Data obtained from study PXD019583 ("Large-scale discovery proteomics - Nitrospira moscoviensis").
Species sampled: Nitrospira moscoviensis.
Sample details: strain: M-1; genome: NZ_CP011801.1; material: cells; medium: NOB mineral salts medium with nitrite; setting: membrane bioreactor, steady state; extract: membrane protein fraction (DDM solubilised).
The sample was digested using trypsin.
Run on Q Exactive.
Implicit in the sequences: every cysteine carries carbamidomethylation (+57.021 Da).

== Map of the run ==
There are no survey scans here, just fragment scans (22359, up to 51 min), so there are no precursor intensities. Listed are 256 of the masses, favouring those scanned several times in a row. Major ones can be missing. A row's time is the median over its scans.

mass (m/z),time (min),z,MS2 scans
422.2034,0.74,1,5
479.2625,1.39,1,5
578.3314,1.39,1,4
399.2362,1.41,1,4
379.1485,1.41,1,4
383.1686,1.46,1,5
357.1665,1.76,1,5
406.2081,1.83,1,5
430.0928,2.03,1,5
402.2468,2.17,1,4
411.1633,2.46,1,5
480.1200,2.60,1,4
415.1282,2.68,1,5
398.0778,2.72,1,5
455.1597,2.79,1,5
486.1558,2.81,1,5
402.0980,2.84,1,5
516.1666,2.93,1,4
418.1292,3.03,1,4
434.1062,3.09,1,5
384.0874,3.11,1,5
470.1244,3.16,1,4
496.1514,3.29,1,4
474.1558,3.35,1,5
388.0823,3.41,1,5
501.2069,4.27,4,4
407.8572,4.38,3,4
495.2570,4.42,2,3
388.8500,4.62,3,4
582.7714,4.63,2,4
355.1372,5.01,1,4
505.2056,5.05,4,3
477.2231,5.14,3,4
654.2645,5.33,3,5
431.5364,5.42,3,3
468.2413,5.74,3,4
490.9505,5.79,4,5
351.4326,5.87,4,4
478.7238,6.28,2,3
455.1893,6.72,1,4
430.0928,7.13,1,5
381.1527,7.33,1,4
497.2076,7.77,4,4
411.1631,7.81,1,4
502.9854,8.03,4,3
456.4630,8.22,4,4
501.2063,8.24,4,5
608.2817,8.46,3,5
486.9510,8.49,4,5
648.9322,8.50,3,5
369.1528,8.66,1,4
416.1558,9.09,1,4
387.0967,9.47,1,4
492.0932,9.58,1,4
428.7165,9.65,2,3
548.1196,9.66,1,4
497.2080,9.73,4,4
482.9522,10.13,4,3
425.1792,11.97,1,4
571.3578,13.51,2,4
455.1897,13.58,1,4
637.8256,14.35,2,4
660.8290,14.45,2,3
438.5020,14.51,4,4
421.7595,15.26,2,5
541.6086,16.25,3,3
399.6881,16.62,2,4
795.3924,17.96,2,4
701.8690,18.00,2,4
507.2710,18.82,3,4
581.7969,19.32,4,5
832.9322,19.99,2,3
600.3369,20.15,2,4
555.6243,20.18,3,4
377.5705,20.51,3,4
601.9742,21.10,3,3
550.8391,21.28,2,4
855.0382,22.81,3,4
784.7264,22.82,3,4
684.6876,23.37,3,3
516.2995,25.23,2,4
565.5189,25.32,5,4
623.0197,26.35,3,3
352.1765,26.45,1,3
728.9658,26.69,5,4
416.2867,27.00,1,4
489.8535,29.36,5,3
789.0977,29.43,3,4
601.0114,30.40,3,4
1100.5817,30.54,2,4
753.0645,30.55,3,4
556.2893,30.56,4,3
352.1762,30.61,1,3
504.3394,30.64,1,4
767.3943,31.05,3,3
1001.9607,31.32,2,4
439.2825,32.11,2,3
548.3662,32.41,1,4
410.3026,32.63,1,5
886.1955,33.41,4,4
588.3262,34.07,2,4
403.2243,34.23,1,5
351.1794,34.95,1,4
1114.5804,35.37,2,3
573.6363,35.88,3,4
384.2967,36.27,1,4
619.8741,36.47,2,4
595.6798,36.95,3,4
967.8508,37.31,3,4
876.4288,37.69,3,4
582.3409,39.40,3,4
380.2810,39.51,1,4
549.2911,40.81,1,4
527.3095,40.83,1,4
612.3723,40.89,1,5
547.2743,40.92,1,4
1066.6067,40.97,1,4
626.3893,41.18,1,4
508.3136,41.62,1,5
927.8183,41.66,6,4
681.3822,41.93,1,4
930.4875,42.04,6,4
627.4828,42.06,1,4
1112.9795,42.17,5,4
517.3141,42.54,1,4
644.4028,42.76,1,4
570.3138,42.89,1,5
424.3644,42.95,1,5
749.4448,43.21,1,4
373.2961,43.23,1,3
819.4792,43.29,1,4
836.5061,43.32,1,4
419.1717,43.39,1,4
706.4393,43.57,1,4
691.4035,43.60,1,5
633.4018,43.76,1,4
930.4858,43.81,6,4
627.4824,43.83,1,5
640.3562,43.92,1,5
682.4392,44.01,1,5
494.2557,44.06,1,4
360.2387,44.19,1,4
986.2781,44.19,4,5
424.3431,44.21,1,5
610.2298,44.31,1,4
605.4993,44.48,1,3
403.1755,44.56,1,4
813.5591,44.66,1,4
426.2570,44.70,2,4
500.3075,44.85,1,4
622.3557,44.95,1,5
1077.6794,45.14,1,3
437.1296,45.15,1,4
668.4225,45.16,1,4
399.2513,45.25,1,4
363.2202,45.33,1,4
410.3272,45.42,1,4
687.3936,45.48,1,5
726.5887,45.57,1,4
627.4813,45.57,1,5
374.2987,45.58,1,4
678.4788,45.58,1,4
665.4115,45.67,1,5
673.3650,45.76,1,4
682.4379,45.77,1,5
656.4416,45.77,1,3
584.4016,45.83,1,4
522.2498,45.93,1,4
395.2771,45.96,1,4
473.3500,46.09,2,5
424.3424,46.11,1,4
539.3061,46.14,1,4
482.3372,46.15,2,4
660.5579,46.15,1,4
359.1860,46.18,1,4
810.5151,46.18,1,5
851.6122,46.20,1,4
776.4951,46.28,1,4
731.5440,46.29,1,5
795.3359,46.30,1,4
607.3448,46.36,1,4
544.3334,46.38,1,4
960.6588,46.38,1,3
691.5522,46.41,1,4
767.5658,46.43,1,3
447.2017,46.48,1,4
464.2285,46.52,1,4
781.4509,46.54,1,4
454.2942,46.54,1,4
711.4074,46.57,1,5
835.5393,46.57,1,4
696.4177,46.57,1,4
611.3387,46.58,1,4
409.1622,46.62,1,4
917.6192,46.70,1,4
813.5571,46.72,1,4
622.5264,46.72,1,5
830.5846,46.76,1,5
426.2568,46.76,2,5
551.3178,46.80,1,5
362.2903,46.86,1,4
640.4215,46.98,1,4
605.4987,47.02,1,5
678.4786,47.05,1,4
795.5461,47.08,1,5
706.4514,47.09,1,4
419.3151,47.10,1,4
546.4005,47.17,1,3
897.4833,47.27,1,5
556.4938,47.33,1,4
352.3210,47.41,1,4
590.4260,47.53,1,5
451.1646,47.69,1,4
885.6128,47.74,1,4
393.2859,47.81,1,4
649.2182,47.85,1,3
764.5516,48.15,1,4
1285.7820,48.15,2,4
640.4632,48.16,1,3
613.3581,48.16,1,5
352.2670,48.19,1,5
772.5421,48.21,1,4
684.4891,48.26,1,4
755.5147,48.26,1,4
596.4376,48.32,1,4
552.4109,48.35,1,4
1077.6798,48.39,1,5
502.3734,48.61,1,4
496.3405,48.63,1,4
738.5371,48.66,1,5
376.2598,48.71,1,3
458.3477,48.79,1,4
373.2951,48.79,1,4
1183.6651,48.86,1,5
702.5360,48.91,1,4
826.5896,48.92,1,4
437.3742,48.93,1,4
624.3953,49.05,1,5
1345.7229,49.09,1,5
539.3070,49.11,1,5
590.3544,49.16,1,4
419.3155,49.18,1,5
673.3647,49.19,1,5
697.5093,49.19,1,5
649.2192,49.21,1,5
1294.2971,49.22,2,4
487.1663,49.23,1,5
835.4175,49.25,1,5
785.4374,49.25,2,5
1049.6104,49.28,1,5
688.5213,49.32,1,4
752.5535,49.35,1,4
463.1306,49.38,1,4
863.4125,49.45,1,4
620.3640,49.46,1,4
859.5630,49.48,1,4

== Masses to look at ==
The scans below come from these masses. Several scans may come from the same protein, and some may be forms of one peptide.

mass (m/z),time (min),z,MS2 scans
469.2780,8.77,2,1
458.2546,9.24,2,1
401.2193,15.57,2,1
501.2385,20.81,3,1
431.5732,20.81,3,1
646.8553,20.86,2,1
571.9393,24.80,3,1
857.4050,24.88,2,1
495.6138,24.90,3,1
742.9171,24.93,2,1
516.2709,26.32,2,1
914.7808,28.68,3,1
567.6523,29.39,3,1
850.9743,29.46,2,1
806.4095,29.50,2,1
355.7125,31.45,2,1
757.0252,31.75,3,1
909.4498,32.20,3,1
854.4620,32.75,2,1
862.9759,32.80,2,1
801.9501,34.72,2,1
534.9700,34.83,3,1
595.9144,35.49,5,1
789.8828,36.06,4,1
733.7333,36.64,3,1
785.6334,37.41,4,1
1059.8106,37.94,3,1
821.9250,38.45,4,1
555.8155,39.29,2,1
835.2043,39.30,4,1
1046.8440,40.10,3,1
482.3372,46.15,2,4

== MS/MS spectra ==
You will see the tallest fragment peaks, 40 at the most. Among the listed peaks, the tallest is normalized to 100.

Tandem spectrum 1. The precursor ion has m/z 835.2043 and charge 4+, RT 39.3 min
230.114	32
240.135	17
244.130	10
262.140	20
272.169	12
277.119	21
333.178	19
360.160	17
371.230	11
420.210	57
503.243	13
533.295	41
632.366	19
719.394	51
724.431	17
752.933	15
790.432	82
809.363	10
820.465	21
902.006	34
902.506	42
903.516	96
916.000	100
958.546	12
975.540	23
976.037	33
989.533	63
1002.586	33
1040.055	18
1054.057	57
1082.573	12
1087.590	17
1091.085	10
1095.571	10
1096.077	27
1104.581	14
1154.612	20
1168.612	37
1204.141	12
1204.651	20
Peak identities:
- internal TQ, 230.11
- y(2)-H2O, 244.13
- y(2), 262.14
- internal FE, 277.12
- y(3), 333.18
- internal VIAS, 371.23
- y(4), 420.21
- y(5), 533.30
- y(6), 632.37
- y(7), 719.39
- b(12)++, 724.43
- b(13)++, 752.93
- y(8), 790.43
- y(9), 903.52
- b(15)++, 916.00
- b(16)++, 989.53
- y(10), 1002.59
- b(17)++, 1054.06
- b(18)-H2O++, 1095.57
- b(18)-NH3++, 1096.08
- b(18)++, 1104.58
- b(19)++, 1168.61
Leading candidate: LIDRPLRPLFPEGYYFETQVIASVLSADK
P(correct): 99%

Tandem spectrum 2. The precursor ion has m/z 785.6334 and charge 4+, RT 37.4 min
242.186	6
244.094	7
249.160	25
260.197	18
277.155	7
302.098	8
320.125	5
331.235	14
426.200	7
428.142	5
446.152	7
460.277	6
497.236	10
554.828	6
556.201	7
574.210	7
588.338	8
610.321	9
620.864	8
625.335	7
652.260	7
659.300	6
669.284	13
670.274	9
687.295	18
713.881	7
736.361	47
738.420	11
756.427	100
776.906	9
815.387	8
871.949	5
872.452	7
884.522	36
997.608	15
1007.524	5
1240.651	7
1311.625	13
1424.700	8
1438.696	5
Peak identities:
- a(2), 249.16
- b(2), 277.16
- internal EDG, 302.10
- internal DGF, 320.13
- y(6)++, 426.20
- y(5), 736.36
- y(14)++, 871.95
- y(14)++ M+1, 872.45
- y(10)-H2O, 1311.63
Leading candidate: LYEDGFIQTQSDGLSRLDIHDPWFMR
P(correct): 60%
Could also be: anything else, 40%

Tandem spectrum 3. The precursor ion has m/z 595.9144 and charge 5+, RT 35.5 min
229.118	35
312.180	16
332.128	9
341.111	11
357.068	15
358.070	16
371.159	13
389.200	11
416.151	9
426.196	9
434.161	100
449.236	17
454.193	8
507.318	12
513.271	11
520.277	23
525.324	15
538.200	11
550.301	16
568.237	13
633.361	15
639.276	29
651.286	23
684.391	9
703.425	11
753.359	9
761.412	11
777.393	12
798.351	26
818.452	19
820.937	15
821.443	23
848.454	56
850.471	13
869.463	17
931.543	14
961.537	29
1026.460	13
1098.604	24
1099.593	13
Peak identities:
- internal VE, 229.12
- y(2), 312.18
- internal PGTD, 371.16
- y(3), 449.24
- y(4), 520.28
- y(5), 633.36
- b(6), 651.29
- y(12)++, 684.39
- y(6), 761.41
- b(7), 798.35
- y(23)+++, 818.45
- y(15)++, 820.94
- y(15)++ M+1, 821.44
- y(7), 848.45
- y(16)++, 869.46
- y(8), 961.54
- b(9), 1026.46
- y(9), 1098.60
Leading candidate: IM[Oxidation]DFGAFVEVLPGTDGLVHISQLAHHR
P(correct): 99%

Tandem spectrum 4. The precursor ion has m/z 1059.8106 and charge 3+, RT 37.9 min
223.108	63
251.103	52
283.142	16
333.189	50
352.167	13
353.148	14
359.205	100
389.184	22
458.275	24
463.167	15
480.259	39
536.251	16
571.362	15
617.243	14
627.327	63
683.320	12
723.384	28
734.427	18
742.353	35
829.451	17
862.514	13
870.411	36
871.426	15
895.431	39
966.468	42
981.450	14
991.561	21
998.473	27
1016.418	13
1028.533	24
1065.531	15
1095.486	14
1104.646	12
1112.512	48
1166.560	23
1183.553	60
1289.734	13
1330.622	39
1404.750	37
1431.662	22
Peak identities:
- a(2), 223.11
- b(2), 251.10
- y(3), 333.19
- internal GFF, 352.17
- b(4)-H2O, 389.18
- y(4), 480.26
- b(5)-H2O, 536.25
- y(5), 627.33
- b(6)-H2O, 683.32
- y(6), 742.35
- y(7), 870.41
- y(8)-NH3, 981.45
- y(8), 998.47
- y(9)-NH3, 1095.49
- y(9), 1112.51
- y(10), 1183.55
- y(11), 1330.62
- y(12), 1431.66
Leading candidate: SYVGFFVNNM[Oxidation]EQEGQTFANQQDFFGTR
P(correct): 90%

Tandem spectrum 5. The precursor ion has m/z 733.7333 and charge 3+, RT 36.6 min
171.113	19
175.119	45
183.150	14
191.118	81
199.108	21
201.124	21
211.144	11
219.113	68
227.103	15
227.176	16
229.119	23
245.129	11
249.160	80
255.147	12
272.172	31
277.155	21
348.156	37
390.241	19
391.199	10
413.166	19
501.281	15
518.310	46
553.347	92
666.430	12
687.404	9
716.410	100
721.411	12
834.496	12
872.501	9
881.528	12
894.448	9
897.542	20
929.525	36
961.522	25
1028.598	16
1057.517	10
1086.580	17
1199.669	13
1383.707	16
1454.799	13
Peak identities:
- internal PT-CO, 171.11
- y(1), 175.12
- internal PT, 199.11
- internal PF, 245.13
- a(2), 249.16
- b(2), 277.16
- b(3), 391.20
- y(4)-NH3, 501.28
- y(4), 518.31
- y(6), 716.41
- y(8), 872.50
- y(9), 929.53
- y(17)++, 961.52
- y(10), 1028.60
- b(8), 1057.52
- b(12), 1383.71
Leading candidate: YINFTDRFLVGGVPTPFVR via the M+1 peak
P(correct): 99%

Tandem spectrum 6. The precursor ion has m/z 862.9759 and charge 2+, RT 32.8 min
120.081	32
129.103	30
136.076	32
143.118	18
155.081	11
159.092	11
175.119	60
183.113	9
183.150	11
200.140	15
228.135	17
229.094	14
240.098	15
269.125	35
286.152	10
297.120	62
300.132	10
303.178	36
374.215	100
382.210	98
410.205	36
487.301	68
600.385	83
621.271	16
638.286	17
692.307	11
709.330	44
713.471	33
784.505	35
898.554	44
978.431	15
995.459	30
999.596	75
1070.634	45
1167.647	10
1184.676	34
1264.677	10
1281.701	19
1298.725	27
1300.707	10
Peak identities:
- y(1), 175.12
- internal IN-CO, 200.14
- internal IN, 228.14
- internal NN, 229.09
- b(3)-NH3, 240.10
- y(2)-NH3, 286.15
- b(4)-NH3, 297.12
- internal NNA, 300.13
- y(2), 303.18
- y(3), 374.22
- b(5)-NH3, 410.21
- y(4), 487.30
- y(5), 600.39
- b(7)-NH3, 638.29
- b(8)-NH3, 709.33
- y(6), 713.47
- y(7), 784.51
- y(8), 898.55
- b(11)-NH3, 995.46
- y(9), 999.60
- y(10), 1070.63
- y(11)-NH3, 1167.65
- y(11), 1184.68
- y(12)-NH3, 1281.70
- y(12), 1298.73
Leading candidate: QAGGINNATNAILLAQR
P(correct): 99%

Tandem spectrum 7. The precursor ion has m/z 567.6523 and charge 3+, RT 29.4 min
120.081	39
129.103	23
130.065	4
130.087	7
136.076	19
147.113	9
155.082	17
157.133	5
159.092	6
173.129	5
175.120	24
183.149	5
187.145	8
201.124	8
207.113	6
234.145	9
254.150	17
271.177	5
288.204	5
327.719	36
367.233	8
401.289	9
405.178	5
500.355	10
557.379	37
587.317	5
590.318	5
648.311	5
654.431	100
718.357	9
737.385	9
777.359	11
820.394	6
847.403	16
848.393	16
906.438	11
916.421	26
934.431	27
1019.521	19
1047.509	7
Peak identities:
- internal PG, 155.08
- internal SL-CO, 173.13
- y(1), 175.12
- a(2), 187.15
- internal SL, 201.12
- internal PGV, 254.15
- y(2)-NH3, 271.18
- y(2), 288.20
- y(6)++, 327.72
- internal LPGV, 367.23
- y(3), 401.29
- y(4), 500.36
- y(5), 557.38
- b(5), 587.32
- y(6), 654.43
- b(6), 718.36
- b(7), 847.40
- a(8), 906.44
- b(8)-H2O, 916.42
- b(8), 934.43
- a(9), 1019.52
- b(9), 1047.51
Leading candidate: TLRESMESLPGVILR
P(correct): 99%

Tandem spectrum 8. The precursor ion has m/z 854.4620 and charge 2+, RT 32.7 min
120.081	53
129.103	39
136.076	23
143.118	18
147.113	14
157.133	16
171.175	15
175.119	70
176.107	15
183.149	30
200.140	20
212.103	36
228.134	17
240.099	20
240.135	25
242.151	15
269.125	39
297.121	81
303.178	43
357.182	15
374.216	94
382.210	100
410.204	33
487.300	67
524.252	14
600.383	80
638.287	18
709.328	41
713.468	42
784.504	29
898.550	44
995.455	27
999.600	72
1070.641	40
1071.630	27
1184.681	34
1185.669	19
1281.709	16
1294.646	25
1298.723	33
Compared with scan 6, this peptide measures about 17.03 Da lighter. Recurring here: scan 6's y(5), y(6), y(7), y(8), y(9), y(10), y(11) and y(12).
Peak identities:
- y(1), 175.12
- internal IN-CO, 200.14
- a(3), 212.10
- internal IN, 228.13
- b(3), 240.10
- a(4), 269.13
- b(4), 297.12
- y(2), 303.18
- y(3), 374.22
- a(5), 382.21
- b(5), 410.20
- y(4), 487.30
- b(6), 524.25
- y(5), 600.38
- b(7), 638.29
- b(8), 709.33
- y(6), 713.47
- y(7), 784.50
- y(8), 898.55
- b(11), 995.46
- y(9), 999.60
- y(10), 1070.64
- y(11), 1184.68
- y(12), 1298.72
Leading candidate: [Gln->pyro-Glu]-QAGGINNATNAILLAQR
P(correct): 99%

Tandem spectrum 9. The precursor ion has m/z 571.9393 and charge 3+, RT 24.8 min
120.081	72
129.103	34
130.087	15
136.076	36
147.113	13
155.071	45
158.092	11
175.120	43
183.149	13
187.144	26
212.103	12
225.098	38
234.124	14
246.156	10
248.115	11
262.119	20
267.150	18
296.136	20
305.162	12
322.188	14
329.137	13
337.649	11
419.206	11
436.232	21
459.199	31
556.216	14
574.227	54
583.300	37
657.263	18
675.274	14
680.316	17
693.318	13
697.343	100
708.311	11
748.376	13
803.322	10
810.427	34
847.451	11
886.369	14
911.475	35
Peak identities:
- immonium F, 120.08
- immonium Y, 136.08
- y(1)-NH3, 158.09
- y(1), 175.12
- b(2), 225.10
- internal NF-CO, 234.12
- internal NF, 262.12
- b(3), 296.14
- y(2)-NH3, 305.16
- y(2), 322.19
- b(6)-H2O++, 329.14
- y(3)-NH3, 419.21
- y(3), 436.23
- b(4), 459.20
- b(5)-H2O, 556.22
- b(5), 574.23
- y(4), 583.30
- b(6)-H2O, 657.26
- b(6), 675.27
- y(5)-NH3, 680.32
- y(5), 697.34
- y(6), 810.43
- b(8)-H2O, 886.37
- y(7), 911.48
Leading candidate: HSAYDTQTLNFNFR
P(correct): 99%

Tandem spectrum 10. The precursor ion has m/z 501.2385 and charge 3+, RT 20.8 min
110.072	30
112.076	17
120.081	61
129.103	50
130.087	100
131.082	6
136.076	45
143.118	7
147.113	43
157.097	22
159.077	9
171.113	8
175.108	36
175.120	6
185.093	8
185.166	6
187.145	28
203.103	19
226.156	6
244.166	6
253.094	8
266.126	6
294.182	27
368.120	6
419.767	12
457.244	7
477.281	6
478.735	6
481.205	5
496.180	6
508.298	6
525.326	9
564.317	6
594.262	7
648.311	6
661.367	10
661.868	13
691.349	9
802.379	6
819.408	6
Peak identities:
- immonium H, 110.07
- immonium F, 120.08
- y(1)-H2O, 129.10
- y(1)-NH3, 130.09
- immonium Y, 136.08
- y(1), 147.11
- a(2), 175.11
- b(2)-H2O, 185.09
- b(2), 203.10
- internal DH, 253.09
- internal HQ, 266.13
- y(2), 294.18
- internal DDH, 368.12
- y(3), 457.24
- y(7)++, 478.74
- internal IDDH, 481.21
- internal DDHQ, 496.18
- y(5), 691.35
- y(6)-NH3, 802.38
- y(6), 819.41
Leading candidate: TTIDDHQSFYFK
P(correct): 99%

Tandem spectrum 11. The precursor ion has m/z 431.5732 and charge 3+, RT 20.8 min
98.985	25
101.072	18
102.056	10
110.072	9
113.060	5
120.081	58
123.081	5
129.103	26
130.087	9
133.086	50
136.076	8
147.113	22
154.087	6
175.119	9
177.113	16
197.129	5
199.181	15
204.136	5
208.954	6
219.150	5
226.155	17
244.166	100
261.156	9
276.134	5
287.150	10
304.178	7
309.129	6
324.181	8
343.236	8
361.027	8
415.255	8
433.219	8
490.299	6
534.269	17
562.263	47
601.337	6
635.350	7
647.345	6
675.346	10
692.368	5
Peak identities:
- immonium Q, 101.07
- immonium E, 102.06
- immonium F, 120.08
- y(1)-H2O, 129.10
- y(1)-NH3, 130.09
- y(1), 147.11
- internal VP, 197.13
- y(2)-H2O, 226.16
- y(2), 244.17
- internal QF, 276.13
- b(2)-NH3, 287.15
- b(2), 304.18
- y(3), 343.24
- b(3), 433.22
- y(4), 490.30
- a(4), 534.27
- b(4), 562.26
- y(5)-NH3, 601.34
- b(5), 675.35
Leading candidate: FREELQFVPK
P(correct): 99%

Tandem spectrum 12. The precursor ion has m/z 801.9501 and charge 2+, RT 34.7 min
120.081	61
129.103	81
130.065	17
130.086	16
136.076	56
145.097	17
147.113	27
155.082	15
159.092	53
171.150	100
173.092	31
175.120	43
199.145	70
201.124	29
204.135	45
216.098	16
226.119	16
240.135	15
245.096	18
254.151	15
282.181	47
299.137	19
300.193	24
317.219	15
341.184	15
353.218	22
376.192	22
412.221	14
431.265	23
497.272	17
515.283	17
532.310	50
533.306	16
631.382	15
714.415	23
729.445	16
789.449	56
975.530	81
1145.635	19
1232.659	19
Peak identities:
- y(1)-H2O, 129.10
- y(1)-NH3, 130.09
- internal TA-CO, 145.10
- y(1), 147.11
- internal TA-H2O, 155.08
- immonium W, 159.09
- a(2), 171.15
- internal TA, 173.09
- b(2), 199.15
- internal VT, 201.12
- y(2), 204.14
- internal TN, 216.10
- b(3)-H2O, 282.18
- b(3), 300.19
- y(3), 317.22
- b(4)-H2O, 353.22
- y(4), 431.27
- b(6)-H2O, 497.27
- b(6), 515.28
- y(5), 532.31
- y(6), 631.38
- y(7)-H2O, 714.42
- y(8), 789.45
- y(9), 975.53
- y(11), 1145.64
- y(12), 1232.66
Leading candidate: VVTASGIWGTVTNLGK
P(correct): 99%

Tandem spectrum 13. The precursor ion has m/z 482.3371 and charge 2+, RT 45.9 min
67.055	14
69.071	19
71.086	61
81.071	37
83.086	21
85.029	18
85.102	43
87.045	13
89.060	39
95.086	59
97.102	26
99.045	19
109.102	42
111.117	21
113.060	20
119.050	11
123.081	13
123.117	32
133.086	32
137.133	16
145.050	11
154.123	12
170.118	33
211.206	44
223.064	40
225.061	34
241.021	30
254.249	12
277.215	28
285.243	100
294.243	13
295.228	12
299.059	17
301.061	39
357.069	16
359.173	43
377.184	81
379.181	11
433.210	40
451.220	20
Peak identities: none made
Leading candidate: unassigned

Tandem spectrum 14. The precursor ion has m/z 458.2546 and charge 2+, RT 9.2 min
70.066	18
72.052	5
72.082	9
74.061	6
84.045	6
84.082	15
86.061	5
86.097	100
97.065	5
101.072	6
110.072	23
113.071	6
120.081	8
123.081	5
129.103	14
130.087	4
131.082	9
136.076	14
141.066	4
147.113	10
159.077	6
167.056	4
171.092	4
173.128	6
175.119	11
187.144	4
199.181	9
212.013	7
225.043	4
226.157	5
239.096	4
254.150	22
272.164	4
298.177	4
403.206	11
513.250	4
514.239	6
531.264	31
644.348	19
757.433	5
Peak identities:
- immonium T, 74.06
- immonium Q-NH3, 84.05
- immonium L/I, 86.10
- immonium Q, 101.07
- a(2), 131.08
- b(2)-H2O, 141.07
- b(2), 159.08
- y(1), 175.12
- b(3)-H2O, 254.15
- b(3), 272.16
- y(3), 403.21
- y(4)-H2O, 513.25
- y(4)-NH3, 514.24
- y(4), 531.26
- y(5), 644.35
- y(6), 757.43
Leading candidate: GTLLQNNR
P(correct): 99%

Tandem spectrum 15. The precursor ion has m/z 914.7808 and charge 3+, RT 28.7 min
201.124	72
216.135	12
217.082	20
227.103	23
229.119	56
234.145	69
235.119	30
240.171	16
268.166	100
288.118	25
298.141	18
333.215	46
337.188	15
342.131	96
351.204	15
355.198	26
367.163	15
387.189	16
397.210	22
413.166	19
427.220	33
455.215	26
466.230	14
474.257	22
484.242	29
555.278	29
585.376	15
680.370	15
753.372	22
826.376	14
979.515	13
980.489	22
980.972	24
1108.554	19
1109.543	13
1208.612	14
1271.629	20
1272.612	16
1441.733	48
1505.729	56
Peak identities:
- a(2), 201.12
- y(2)-H2O, 216.14
- b(2), 229.12
- y(2), 234.15
- internal PAV, 268.17
- internal SEA, 288.12
- internal EPA, 298.14
- y(3), 333.22
- internal PED, 342.13
- internal PAVS, 355.20
- internal AVSE, 387.19
- b(4), 397.21
- internal APED, 413.17
- internal PEDI, 455.22
- internal PAVSE, 484.24
- internal PAVSEA, 555.28
- y(6), 680.37
- y(13)++, 753.37
- y(9), 979.52
- y(10), 1108.55
- y(11), 1271.63
- y(13)-CH4SO, 1441.73
- y(13), 1505.73
Leading candidate: VEPAVSEAPEDIPHYELADM[Oxidation]SIVSK
P(correct): 90%

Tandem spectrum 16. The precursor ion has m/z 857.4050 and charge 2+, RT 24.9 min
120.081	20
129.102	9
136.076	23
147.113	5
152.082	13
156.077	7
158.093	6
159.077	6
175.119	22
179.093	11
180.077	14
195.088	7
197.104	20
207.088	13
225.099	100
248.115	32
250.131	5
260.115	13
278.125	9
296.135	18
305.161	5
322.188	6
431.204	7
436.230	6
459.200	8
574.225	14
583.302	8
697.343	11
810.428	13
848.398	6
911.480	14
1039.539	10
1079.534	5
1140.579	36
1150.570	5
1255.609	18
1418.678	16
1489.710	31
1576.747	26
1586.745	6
The same neutral mass as scan 9, in a different charge state and at about the same time. Shared peaks include that scan's b(5), y(1), y(2), y(3), y(4), y(5), y(6) and y(7).
Peak identities:
- immonium F, 120.08
- immonium Y, 136.08
- y(1)-NH3, 158.09
- internal SA, 159.08
- y(1), 175.12
- a(2), 197.10
- b(2)-H2O, 207.09
- b(2), 225.10
- b(3)-H2O, 278.13
- b(3), 296.14
- y(2)-NH3, 305.16
- y(2), 322.19
- a(4), 431.20
- y(3), 436.23
- b(4), 459.20
- b(5), 574.23
- y(4), 583.30
- y(5), 697.34
- y(6), 810.43
- precursor-H2O++, 848.40
- y(7), 911.48
- y(8), 1039.54
- y(9), 1140.58
- y(10), 1255.61
- y(11), 1418.68
- y(12), 1489.71
- y(13), 1576.75
Leading candidate: HSAYDTQTLNFNFR
P(correct): 99%

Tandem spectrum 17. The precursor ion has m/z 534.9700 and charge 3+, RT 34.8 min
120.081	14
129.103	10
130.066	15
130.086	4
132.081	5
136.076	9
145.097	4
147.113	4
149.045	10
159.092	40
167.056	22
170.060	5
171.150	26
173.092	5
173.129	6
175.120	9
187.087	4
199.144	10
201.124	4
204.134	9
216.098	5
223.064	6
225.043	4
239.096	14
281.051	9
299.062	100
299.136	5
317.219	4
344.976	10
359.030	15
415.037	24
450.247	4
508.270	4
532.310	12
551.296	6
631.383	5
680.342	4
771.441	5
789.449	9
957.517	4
The same neutral mass as scan 12, in a different charge state and at about the same time. Shared peaks include that scan's b(2), y(1), y(2), y(3), y(5), y(6) and y(8).
Peak identities:
- y(1)-H2O, 129.10
- y(1)-NH3, 130.09
- y(1), 147.11
- immonium W, 159.09
- a(2), 171.15
- b(2), 199.14
- y(2), 204.13
- internal ASG, 216.10
- y(3), 317.22
- y(5), 532.31
- y(6), 631.38
- y(8)-H2O, 771.44
- y(8), 789.45
- y(9)-H2O, 957.52
Leading candidate: VVTASGIWGTVTNLGK
P(correct): 90%

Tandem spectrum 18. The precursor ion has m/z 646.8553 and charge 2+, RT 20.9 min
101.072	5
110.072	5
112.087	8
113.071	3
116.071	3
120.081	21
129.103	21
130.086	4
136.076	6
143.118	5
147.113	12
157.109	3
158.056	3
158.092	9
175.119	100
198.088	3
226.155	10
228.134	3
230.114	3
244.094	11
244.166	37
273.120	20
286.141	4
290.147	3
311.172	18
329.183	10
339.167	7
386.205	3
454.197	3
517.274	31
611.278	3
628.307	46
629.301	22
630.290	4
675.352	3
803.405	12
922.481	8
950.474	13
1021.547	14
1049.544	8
Same neutral mass as scan 11, in a different charge state and at about the same time. Recurring here: scan 11's b(5), y(1) and y(2).
Peak identities:
- immonium Q, 101.07
- immonium R-NH3, 112.09
- immonium F, 120.08
- y(1)-H2O, 129.10
- y(1)-NH3, 130.09
- y(1), 147.11
- y(2)-H2O, 226.16
- y(2), 244.17
- b(5), 675.35
- b(6), 803.41
- a(7), 922.48
- b(7), 950.47
- a(8), 1021.55
- b(8), 1049.54
Leading candidate: FREELQFVPK
P(correct): 99%

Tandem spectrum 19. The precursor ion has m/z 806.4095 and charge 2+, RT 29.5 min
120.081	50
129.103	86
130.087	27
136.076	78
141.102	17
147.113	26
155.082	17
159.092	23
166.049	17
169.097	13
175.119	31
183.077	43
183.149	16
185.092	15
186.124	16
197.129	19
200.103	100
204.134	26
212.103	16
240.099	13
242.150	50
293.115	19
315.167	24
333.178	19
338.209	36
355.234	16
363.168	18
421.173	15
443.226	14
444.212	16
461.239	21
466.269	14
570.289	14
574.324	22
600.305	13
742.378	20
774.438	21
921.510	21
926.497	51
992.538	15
Peak identities:
- immonium F, 120.08
- y(1)-H2O, 129.10
- y(1)-NH3, 130.09
- immonium Y, 136.08
- y(1), 147.11
- b(2)-NH3, 183.08
- y(2)-H2O, 186.12
- b(2), 200.10
- y(2), 204.13
- internal LQ, 242.15
- internal YE, 293.12
- y(3)-H2O, 315.17
- y(3), 333.18
- internal LLQ, 355.23
- b(3), 363.17
- internal QYE, 421.17
- y(4)-H2O, 443.23
- y(4)-NH3, 444.21
- y(4), 461.24
- y(5), 574.32
- y(7), 774.44
- y(8), 921.51
- y(9), 992.54
Leading candidate: AQYEQAFSLLQEGK
P(correct): 99%

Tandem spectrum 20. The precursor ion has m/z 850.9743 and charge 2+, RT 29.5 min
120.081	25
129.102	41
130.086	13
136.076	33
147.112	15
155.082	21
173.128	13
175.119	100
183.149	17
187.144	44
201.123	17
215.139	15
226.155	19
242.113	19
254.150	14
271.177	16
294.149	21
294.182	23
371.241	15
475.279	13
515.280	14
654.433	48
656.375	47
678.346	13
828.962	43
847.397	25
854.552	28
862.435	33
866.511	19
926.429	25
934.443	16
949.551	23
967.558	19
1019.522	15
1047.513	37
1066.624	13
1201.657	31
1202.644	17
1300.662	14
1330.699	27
Same neutral mass as scan 7, in a different charge state and at about the same time. Recurring here: scan 7's b(7), b(8), b(9), y(1) and y(6).
Peak identities:
- internal PG, 155.08
- internal SL-CO, 173.13
- y(1), 175.12
- a(2), 187.14
- internal SL, 201.12
- b(2), 215.14
- internal PGV, 254.15
- y(2)-NH3, 271.18
- b(3), 371.24
- y(6), 654.43
- b(7), 847.40
- y(8), 854.55
- b(8), 934.44
- a(9), 1019.52
- b(9), 1047.51
- y(11), 1201.66
- b(12), 1300.66
- y(12), 1330.70
Leading candidate: TLRESMESLPGVILR
P(correct): 99%

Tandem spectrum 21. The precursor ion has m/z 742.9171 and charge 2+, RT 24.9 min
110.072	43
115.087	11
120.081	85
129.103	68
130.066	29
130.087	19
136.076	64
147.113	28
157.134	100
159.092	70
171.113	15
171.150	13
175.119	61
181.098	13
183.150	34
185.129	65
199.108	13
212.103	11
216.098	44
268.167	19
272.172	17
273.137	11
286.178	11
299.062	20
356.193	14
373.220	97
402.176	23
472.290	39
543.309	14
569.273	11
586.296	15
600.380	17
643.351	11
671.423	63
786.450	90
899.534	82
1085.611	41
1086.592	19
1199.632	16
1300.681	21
Peak identities:
- a(2), 157.13
- immonium W, 159.09
- internal PT-CO, 171.11
- y(1), 175.12
- internal PT-H2O, 181.10
- b(2), 185.13
- internal PT, 199.11
- internal TN, 216.10
- b(3)-H2O, 268.17
- b(3), 286.18
- y(3)-NH3, 356.19
- y(3), 373.22
- internal TNW, 402.18
- y(4), 472.29
- y(9)++, 543.31
- b(5)-NH3, 569.27
- b(5), 586.30
- y(5), 600.38
- y(6), 671.42
- y(7), 786.45
- y(8), 899.53
- y(9), 1085.61
- y(11), 1300.68
Leading candidate: AITNWLDAKVPTR
P(correct): 99%

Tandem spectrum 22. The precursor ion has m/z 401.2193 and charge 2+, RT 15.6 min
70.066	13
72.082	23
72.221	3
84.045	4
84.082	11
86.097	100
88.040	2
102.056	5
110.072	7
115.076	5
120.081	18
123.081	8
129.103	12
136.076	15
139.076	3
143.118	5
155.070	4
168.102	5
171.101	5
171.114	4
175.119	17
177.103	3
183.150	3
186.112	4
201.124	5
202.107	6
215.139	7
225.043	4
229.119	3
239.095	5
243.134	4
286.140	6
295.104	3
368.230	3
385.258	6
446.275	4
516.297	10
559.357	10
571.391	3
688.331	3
Peak identities:
- immonium P, 70.07
- immonium L/I, 86.10
- immonium D, 88.04
- a(2), 143.12
- b(2), 171.11
- y(1), 175.12
- b(3), 286.14
- y(3)-NH3, 368.23
- y(3), 385.26
- y(4), 516.30
Leading candidate: LGDMPLR
P(correct): 95%

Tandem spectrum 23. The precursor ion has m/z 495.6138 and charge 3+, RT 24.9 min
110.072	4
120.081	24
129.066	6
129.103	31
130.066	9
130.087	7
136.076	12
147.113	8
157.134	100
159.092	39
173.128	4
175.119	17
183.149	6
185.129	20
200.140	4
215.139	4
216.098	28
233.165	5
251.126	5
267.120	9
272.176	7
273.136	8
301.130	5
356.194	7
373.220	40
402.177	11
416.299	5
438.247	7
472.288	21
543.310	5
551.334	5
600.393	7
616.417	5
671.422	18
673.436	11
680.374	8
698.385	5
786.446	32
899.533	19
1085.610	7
Same neutral mass as scan 21, at another charge and at about the same time. The peaks in common include scan 21's y(1), y(3), y(4), y(6), y(7), y(8), y(9) and y(9)++.
Peak identities:
- a(2), 157.13
- immonium W, 159.09
- y(1), 175.12
- b(2), 185.13
- internal AK, 200.14
- internal IT, 215.14
- internal TN, 216.10
- internal NW-CO, 273.14
- internal NW, 301.13
- y(3)-NH3, 356.19
- y(3), 373.22
- internal TNW, 402.18
- y(4), 472.29
- y(9)++, 543.31
- y(6), 671.42
- y(12)-H2O++, 698.39
- y(7), 786.45
- y(8), 899.53
- y(9), 1085.61
Leading candidate: AITNWLDAKVPTR
P(correct): 99%

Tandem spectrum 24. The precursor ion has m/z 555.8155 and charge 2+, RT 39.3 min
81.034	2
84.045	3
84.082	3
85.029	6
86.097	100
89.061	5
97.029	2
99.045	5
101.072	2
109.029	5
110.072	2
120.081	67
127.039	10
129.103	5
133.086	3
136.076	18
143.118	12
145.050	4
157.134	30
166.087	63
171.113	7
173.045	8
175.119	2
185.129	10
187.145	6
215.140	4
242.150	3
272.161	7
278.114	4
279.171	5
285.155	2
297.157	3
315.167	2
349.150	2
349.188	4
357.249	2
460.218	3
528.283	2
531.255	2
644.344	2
Peak identities:
- immonium L/I, 86.10
- immonium F, 120.08
- immonium Y, 136.08
- internal LG-CO, 143.12
- a(2), 157.13
- y(1), 166.09
- internal LG, 171.11
- b(2), 185.13
- internal TL-CO, 187.15
- internal TL, 215.14
- internal TLG, 272.16
- internal YGG, 278.11
- y(2), 279.17
- internal GGVT, 315.17
- b(7)-H2O, 644.34
Leading candidate: AIYGGVTLGLF
P(correct): 90%

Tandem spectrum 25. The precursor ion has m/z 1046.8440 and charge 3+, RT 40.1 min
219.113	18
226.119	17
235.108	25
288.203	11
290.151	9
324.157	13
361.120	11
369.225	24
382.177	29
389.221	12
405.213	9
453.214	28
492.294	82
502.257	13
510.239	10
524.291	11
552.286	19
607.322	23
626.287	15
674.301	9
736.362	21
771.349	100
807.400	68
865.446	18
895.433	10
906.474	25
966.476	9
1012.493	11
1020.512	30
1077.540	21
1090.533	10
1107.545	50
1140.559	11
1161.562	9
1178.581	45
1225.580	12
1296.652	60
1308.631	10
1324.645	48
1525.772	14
Peak identities:
- internal AF, 219.11
- b(2), 235.11
- y(2), 288.20
- internal AFA, 290.15
- internal NMD, 361.12
- b(3), 382.18
- internal AFAV, 389.22
- b(4), 453.21
- y(4), 492.29
- a(5), 524.29
- b(5), 552.29
- y(5), 607.32
- y(6), 736.36
- y(7), 807.40
- y(8), 906.47
- b(9), 1012.49
- y(9), 1020.51
- y(10), 1107.55
- b(10), 1140.56
- y(11)-NH3, 1161.56
- y(11), 1178.58
- y(12)-NH3, 1308.63
- y(14), 1525.77
Leading candidate: YAFAVGQQFQNMDISLFASNVAEDGFIR
P(correct): 99%

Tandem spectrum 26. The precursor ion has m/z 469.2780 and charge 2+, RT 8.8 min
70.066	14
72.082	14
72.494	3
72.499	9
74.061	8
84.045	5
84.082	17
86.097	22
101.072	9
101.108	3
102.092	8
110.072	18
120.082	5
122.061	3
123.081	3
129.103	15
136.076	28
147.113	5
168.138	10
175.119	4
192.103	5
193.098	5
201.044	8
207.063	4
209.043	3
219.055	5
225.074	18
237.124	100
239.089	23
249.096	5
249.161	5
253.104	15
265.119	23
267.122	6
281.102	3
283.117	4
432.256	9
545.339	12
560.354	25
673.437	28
Peak identities:
- immonium V, 72.08
- a(1), 74.06
- immonium K-NH3, 84.08
- immonium L/I, 86.10
- immonium K, 101.11
- y(1)-H2O, 129.10
- immonium Y, 136.08
- y(1), 147.11
- a(2), 237.12
- b(2), 265.12
- y(5), 560.35
- y(6), 673.44
Leading candidate: TYLGTVRK
P(correct): 90%

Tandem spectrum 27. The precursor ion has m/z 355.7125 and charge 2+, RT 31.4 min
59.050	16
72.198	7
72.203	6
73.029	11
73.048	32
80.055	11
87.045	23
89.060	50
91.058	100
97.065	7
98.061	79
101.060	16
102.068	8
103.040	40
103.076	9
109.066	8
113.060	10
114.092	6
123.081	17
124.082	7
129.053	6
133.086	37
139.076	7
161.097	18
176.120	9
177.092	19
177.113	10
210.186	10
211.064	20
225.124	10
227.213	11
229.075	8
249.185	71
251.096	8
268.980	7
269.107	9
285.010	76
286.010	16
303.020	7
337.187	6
Peak identities: none made
Leading candidate: no confident match

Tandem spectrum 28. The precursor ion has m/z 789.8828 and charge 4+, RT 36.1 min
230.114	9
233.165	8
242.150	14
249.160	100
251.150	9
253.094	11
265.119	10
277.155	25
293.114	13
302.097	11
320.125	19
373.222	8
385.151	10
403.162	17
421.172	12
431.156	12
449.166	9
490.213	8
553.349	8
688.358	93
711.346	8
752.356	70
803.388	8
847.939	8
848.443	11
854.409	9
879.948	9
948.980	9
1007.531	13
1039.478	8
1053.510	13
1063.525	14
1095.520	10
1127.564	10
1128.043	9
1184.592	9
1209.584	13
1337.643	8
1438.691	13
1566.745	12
Peak identities:
- a(2), 249.16
- b(2), 277.16
- internal EDG, 302.10
- internal DGF, 320.13
- internal EDGF, 449.17
- y(5)-CH4SO, 688.36
- y(5), 752.36
- y(6)-CH4SO, 803.39
- y(14)-CH4SO++, 847.94
- y(14)-CH4SO++ M+1, 848.44
- y(14)++, 879.95
- y(18)-CH4SO++, 1063.53
- y(18)++, 1095.52
Leading candidate: LYEDGFIQTQSDGLSRLDIHDPWFM[Oxidation]R via the M+1 peak
P(correct): 60%
Could also be: anything else, 40%

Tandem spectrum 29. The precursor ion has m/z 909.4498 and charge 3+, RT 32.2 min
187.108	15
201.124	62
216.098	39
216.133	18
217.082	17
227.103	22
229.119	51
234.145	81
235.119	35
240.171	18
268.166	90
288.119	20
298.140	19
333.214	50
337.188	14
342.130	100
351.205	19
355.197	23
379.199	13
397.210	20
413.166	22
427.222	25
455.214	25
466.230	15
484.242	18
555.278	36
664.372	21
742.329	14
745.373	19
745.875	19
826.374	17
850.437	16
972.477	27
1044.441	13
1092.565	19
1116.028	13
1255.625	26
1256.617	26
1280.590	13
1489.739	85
Against scan 15, the neutral mass is about 15.99 Da lighter. Recurring here: scan 15's b(2), b(4), y(2) and y(3). Shifted by that mass, divided by the ion's charge: scan 15's y(6) to 664.37, y(10) to 1092.57, y(11) to 1255.63, y(13) to 1489.74, y(13)++ to 745.37.
Peak identities:
- internal VS, 187.11
- a(2), 201.12
- y(2)-H2O, 216.13
- internal SE, 217.08
- internal EP, 227.10
- b(2), 229.12
- y(2), 234.15
- internal PH, 235.12
- internal PAV, 268.17
- internal SEA, 288.12
- internal EPA, 298.14
- y(3), 333.21
- internal PED, 342.13
- internal PAVS, 355.20
- b(4)-H2O, 379.20
- b(4), 397.21
- internal APED, 413.17
- internal PEDI, 455.21
- internal PAVSE, 484.24
- internal PAVSEA, 555.28
- y(6), 664.37
- y(13)++, 745.37
- y(13)++ M+1, 745.88
- y(8), 850.44
- y(17)++, 972.48
- y(10), 1092.57
- y(20)++, 1116.03
- y(11), 1255.63
- y(13), 1489.74
Leading candidate: VEPAVSEAPEDIPHYELADMSIVSK
P(correct): 90%

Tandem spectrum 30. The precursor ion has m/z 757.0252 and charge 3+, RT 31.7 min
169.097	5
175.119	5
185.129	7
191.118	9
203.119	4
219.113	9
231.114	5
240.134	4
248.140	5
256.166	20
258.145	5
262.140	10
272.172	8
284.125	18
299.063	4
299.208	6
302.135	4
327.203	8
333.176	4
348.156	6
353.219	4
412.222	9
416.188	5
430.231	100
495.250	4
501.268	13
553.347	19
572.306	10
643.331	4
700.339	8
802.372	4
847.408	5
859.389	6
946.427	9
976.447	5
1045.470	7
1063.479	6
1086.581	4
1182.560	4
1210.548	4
Peak identities:
- y(2)-NH3, 258.15
- b(4), 416.19
- b(7), 700.34
- y(7), 802.37
- b(8), 847.41
- y(8), 859.39
- y(9), 946.43
- b(9), 976.45
- b(10)-H2O, 1045.47
- b(10), 1063.48
- a(11), 1182.56
- b(11), 1210.55
Leading candidate: RGSDINGFESFLSGGSYGYQK
P(correct): 99%

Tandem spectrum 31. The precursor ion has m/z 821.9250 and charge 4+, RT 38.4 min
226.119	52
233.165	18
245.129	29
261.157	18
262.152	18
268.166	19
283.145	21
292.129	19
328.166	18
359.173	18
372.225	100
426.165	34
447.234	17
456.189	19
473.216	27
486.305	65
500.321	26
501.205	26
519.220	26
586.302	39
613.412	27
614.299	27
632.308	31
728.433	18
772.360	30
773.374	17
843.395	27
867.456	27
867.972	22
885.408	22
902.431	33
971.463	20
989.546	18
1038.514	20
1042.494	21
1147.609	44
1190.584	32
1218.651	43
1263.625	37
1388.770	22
Peak identities:
- internal IPG, 268.17
- internal GYA, 292.13
- internal NPF, 359.17
- y(3), 372.23
- internal PGFGN, 473.22
- y(4), 500.32
- b(6)-H2O, 519.22
- internal PGFGNL, 586.30
- b(7)-H2O, 632.31
- y(6), 728.43
- y(8), 989.55
- y(10), 1147.61
- y(11), 1218.65
- y(13), 1388.77
Leading candidate: GSTGYAIPGFGNLTTNPFTGLAGTNFDLKPQK
P(correct): 90%

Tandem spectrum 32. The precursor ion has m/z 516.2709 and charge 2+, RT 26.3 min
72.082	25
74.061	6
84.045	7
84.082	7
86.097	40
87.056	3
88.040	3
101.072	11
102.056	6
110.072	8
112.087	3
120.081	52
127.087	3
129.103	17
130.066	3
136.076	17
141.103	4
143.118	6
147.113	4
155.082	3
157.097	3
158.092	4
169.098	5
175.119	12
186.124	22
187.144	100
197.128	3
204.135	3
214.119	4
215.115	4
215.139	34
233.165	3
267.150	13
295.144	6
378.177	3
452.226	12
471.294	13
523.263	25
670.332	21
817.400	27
Peak identities:
- a(1), 74.06
- immonium L/I, 86.10
- immonium R-NH3, 112.09
- immonium F, 120.08
- immonium Y, 136.08
- y(1)-NH3, 158.09
- y(1), 175.12
- a(2), 187.14
- b(2)-H2O, 197.13
- y(2)-NH3, 215.12
- b(2), 215.14
- internal FF-CO, 267.15
- internal FF, 295.14
- y(3)-NH3, 378.18
- y(4), 452.23
- y(5), 523.26
- y(6), 670.33
- y(7), 817.40
Leading candidate: TLFFAGYGR
P(correct): 99%

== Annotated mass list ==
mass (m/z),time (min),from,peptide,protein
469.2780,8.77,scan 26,TYLGTVRK,pnp
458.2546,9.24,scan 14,GTLLQNNR,Putative TonB-dependent receptor (A0A0K2G7T3)
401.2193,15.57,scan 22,LGDMPLR,Putative TonB-dependent receptor (A0A0K2G7T3)
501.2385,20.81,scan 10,TTIDDHQSFYFK,Putative TonB-dependent receptor (A0A0K2G7T3)
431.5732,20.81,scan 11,FREELQFVPK,Putative TonB-dependent receptor (A0A0K2G7T3)
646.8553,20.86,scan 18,FREELQFVPK,Putative TonB-dependent receptor (A0A0K2G7T3)
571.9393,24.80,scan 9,HSAYDTQTLNFNFR,Putative TonB-dependent receptor (A0A0K2G7T3)
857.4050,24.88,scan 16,HSAYDTQTLNFNFR,Putative TonB-dependent receptor (A0A0K2G7T3)
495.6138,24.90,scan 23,AITNWLDAKVPTR,Putative TonB-dependent receptor (A0A0K2G7T3)
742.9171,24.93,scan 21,AITNWLDAKVPTR,Putative TonB-dependent receptor (A0A0K2G7T3)
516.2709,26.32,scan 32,TLFFAGYGR,Putative TonB-dependent receptor (A0A0K2G7T3)
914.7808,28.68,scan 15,VEPAVSEAPEDIPHYELADM[Oxidation]SIVSK,Putative TonB-dependent receptor (A0A0K2G7T3)
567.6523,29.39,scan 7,TLRESMESLPGVILR,Putative TonB-dependent receptor (A0A0K2G7T3)
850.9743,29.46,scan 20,TLRESMESLPGVILR,Putative TonB-dependent receptor (A0A0K2G7T3)
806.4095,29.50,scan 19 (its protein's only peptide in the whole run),AQYEQAFSLLQEGK,Peptidase C14 caspase domain-containing protein (A0A0K2GFF4) (rests on one peptide)
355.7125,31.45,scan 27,no label,-
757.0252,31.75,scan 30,RGSDINGFESFLSGGSYGYQK,Putative TonB-dependent receptor (A0A0K2G7T3)
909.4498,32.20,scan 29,VEPAVSEAPEDIPHYELADMSIVSK,Putative TonB-dependent receptor (A0A0K2G7T3)
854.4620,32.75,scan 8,[Gln->pyro-Glu]-QAGGINNATNAILLAQR,Putative TonB-dependent receptor (A0A0K2G7T3)
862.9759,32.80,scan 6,QAGGINNATNAILLAQR,Putative TonB-dependent receptor (A0A0K2G7T3)
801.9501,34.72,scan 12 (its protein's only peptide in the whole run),VVTASGIWGTVTNLGK,yajC (rests on one peptide)
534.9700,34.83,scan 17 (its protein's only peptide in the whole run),VVTASGIWGTVTNLGK,yajC (rests on one peptide)
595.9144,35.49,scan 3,IM[Oxidation]DFGAFVEVLPGTDGLVHISQLAHHR,pnp
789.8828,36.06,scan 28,LYEDGFIQTQSDGLSRLDIHDPWFM[Oxidation]R via the M+1 peak (uncertain),"Putative TonB-dependent receptor (A0A0K2G7T3), if the peptide is right"
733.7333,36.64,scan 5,YINFTDRFLVGGVPTPFVR via the M+1 peak,Putative TonB-dependent receptor (A0A0K2G7T3)
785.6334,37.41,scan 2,LYEDGFIQTQSDGLSRLDIHDPWFMR (uncertain),"Putative TonB-dependent receptor (A0A0K2G7T3), if the peptide is right"
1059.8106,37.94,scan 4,SYVGFFVNNM[Oxidation]EQEGQTFANQQDFFGTR,Putative TonB-dependent receptor (A0A0K2G7T3)
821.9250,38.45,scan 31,GSTGYAIPGFGNLTTNPFTGLAGTNFDLKPQK,Putative TonB-dependent receptor (A0A0K2G7T3)
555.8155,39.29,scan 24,AIYGGVTLGLF,Putative TonB-dependent receptor (A0A0K2G7T3)
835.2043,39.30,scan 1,LIDRPLRPLFPEGYYFETQVIASVLSADK,pnp
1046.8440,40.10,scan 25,YAFAVGQQFQNMDISLFASNVAEDGFIR,Putative TonB-dependent receptor (A0A0K2G7T3)
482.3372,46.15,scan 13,no label,-

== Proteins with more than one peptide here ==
- Scans 1, 3 and 26: 3 peptides of Polyribonucleotide nucleotidyltransferase (pnp, A0A0K2GJQ2). These scans cover residues 92-120 and 622-656 of its 705 residues.
- Scans 4, 5, 6, 7, 8, 9, 10, 11, 14, 15, 16, 18, 20, 21, 22, 23, 24, 25, 29, 30, 31 and 32: 16 peptides of Putative TonB-dependent receptor (NITMOv2_0554, A0A0K2G7T3). These scans cover residues 105-129, 155-169, 250-337, 349-365, 425-466, 476-485, 544-575, 655-673 and 777-796 of its 796 residues. Scans 2 and 28 may belong here too.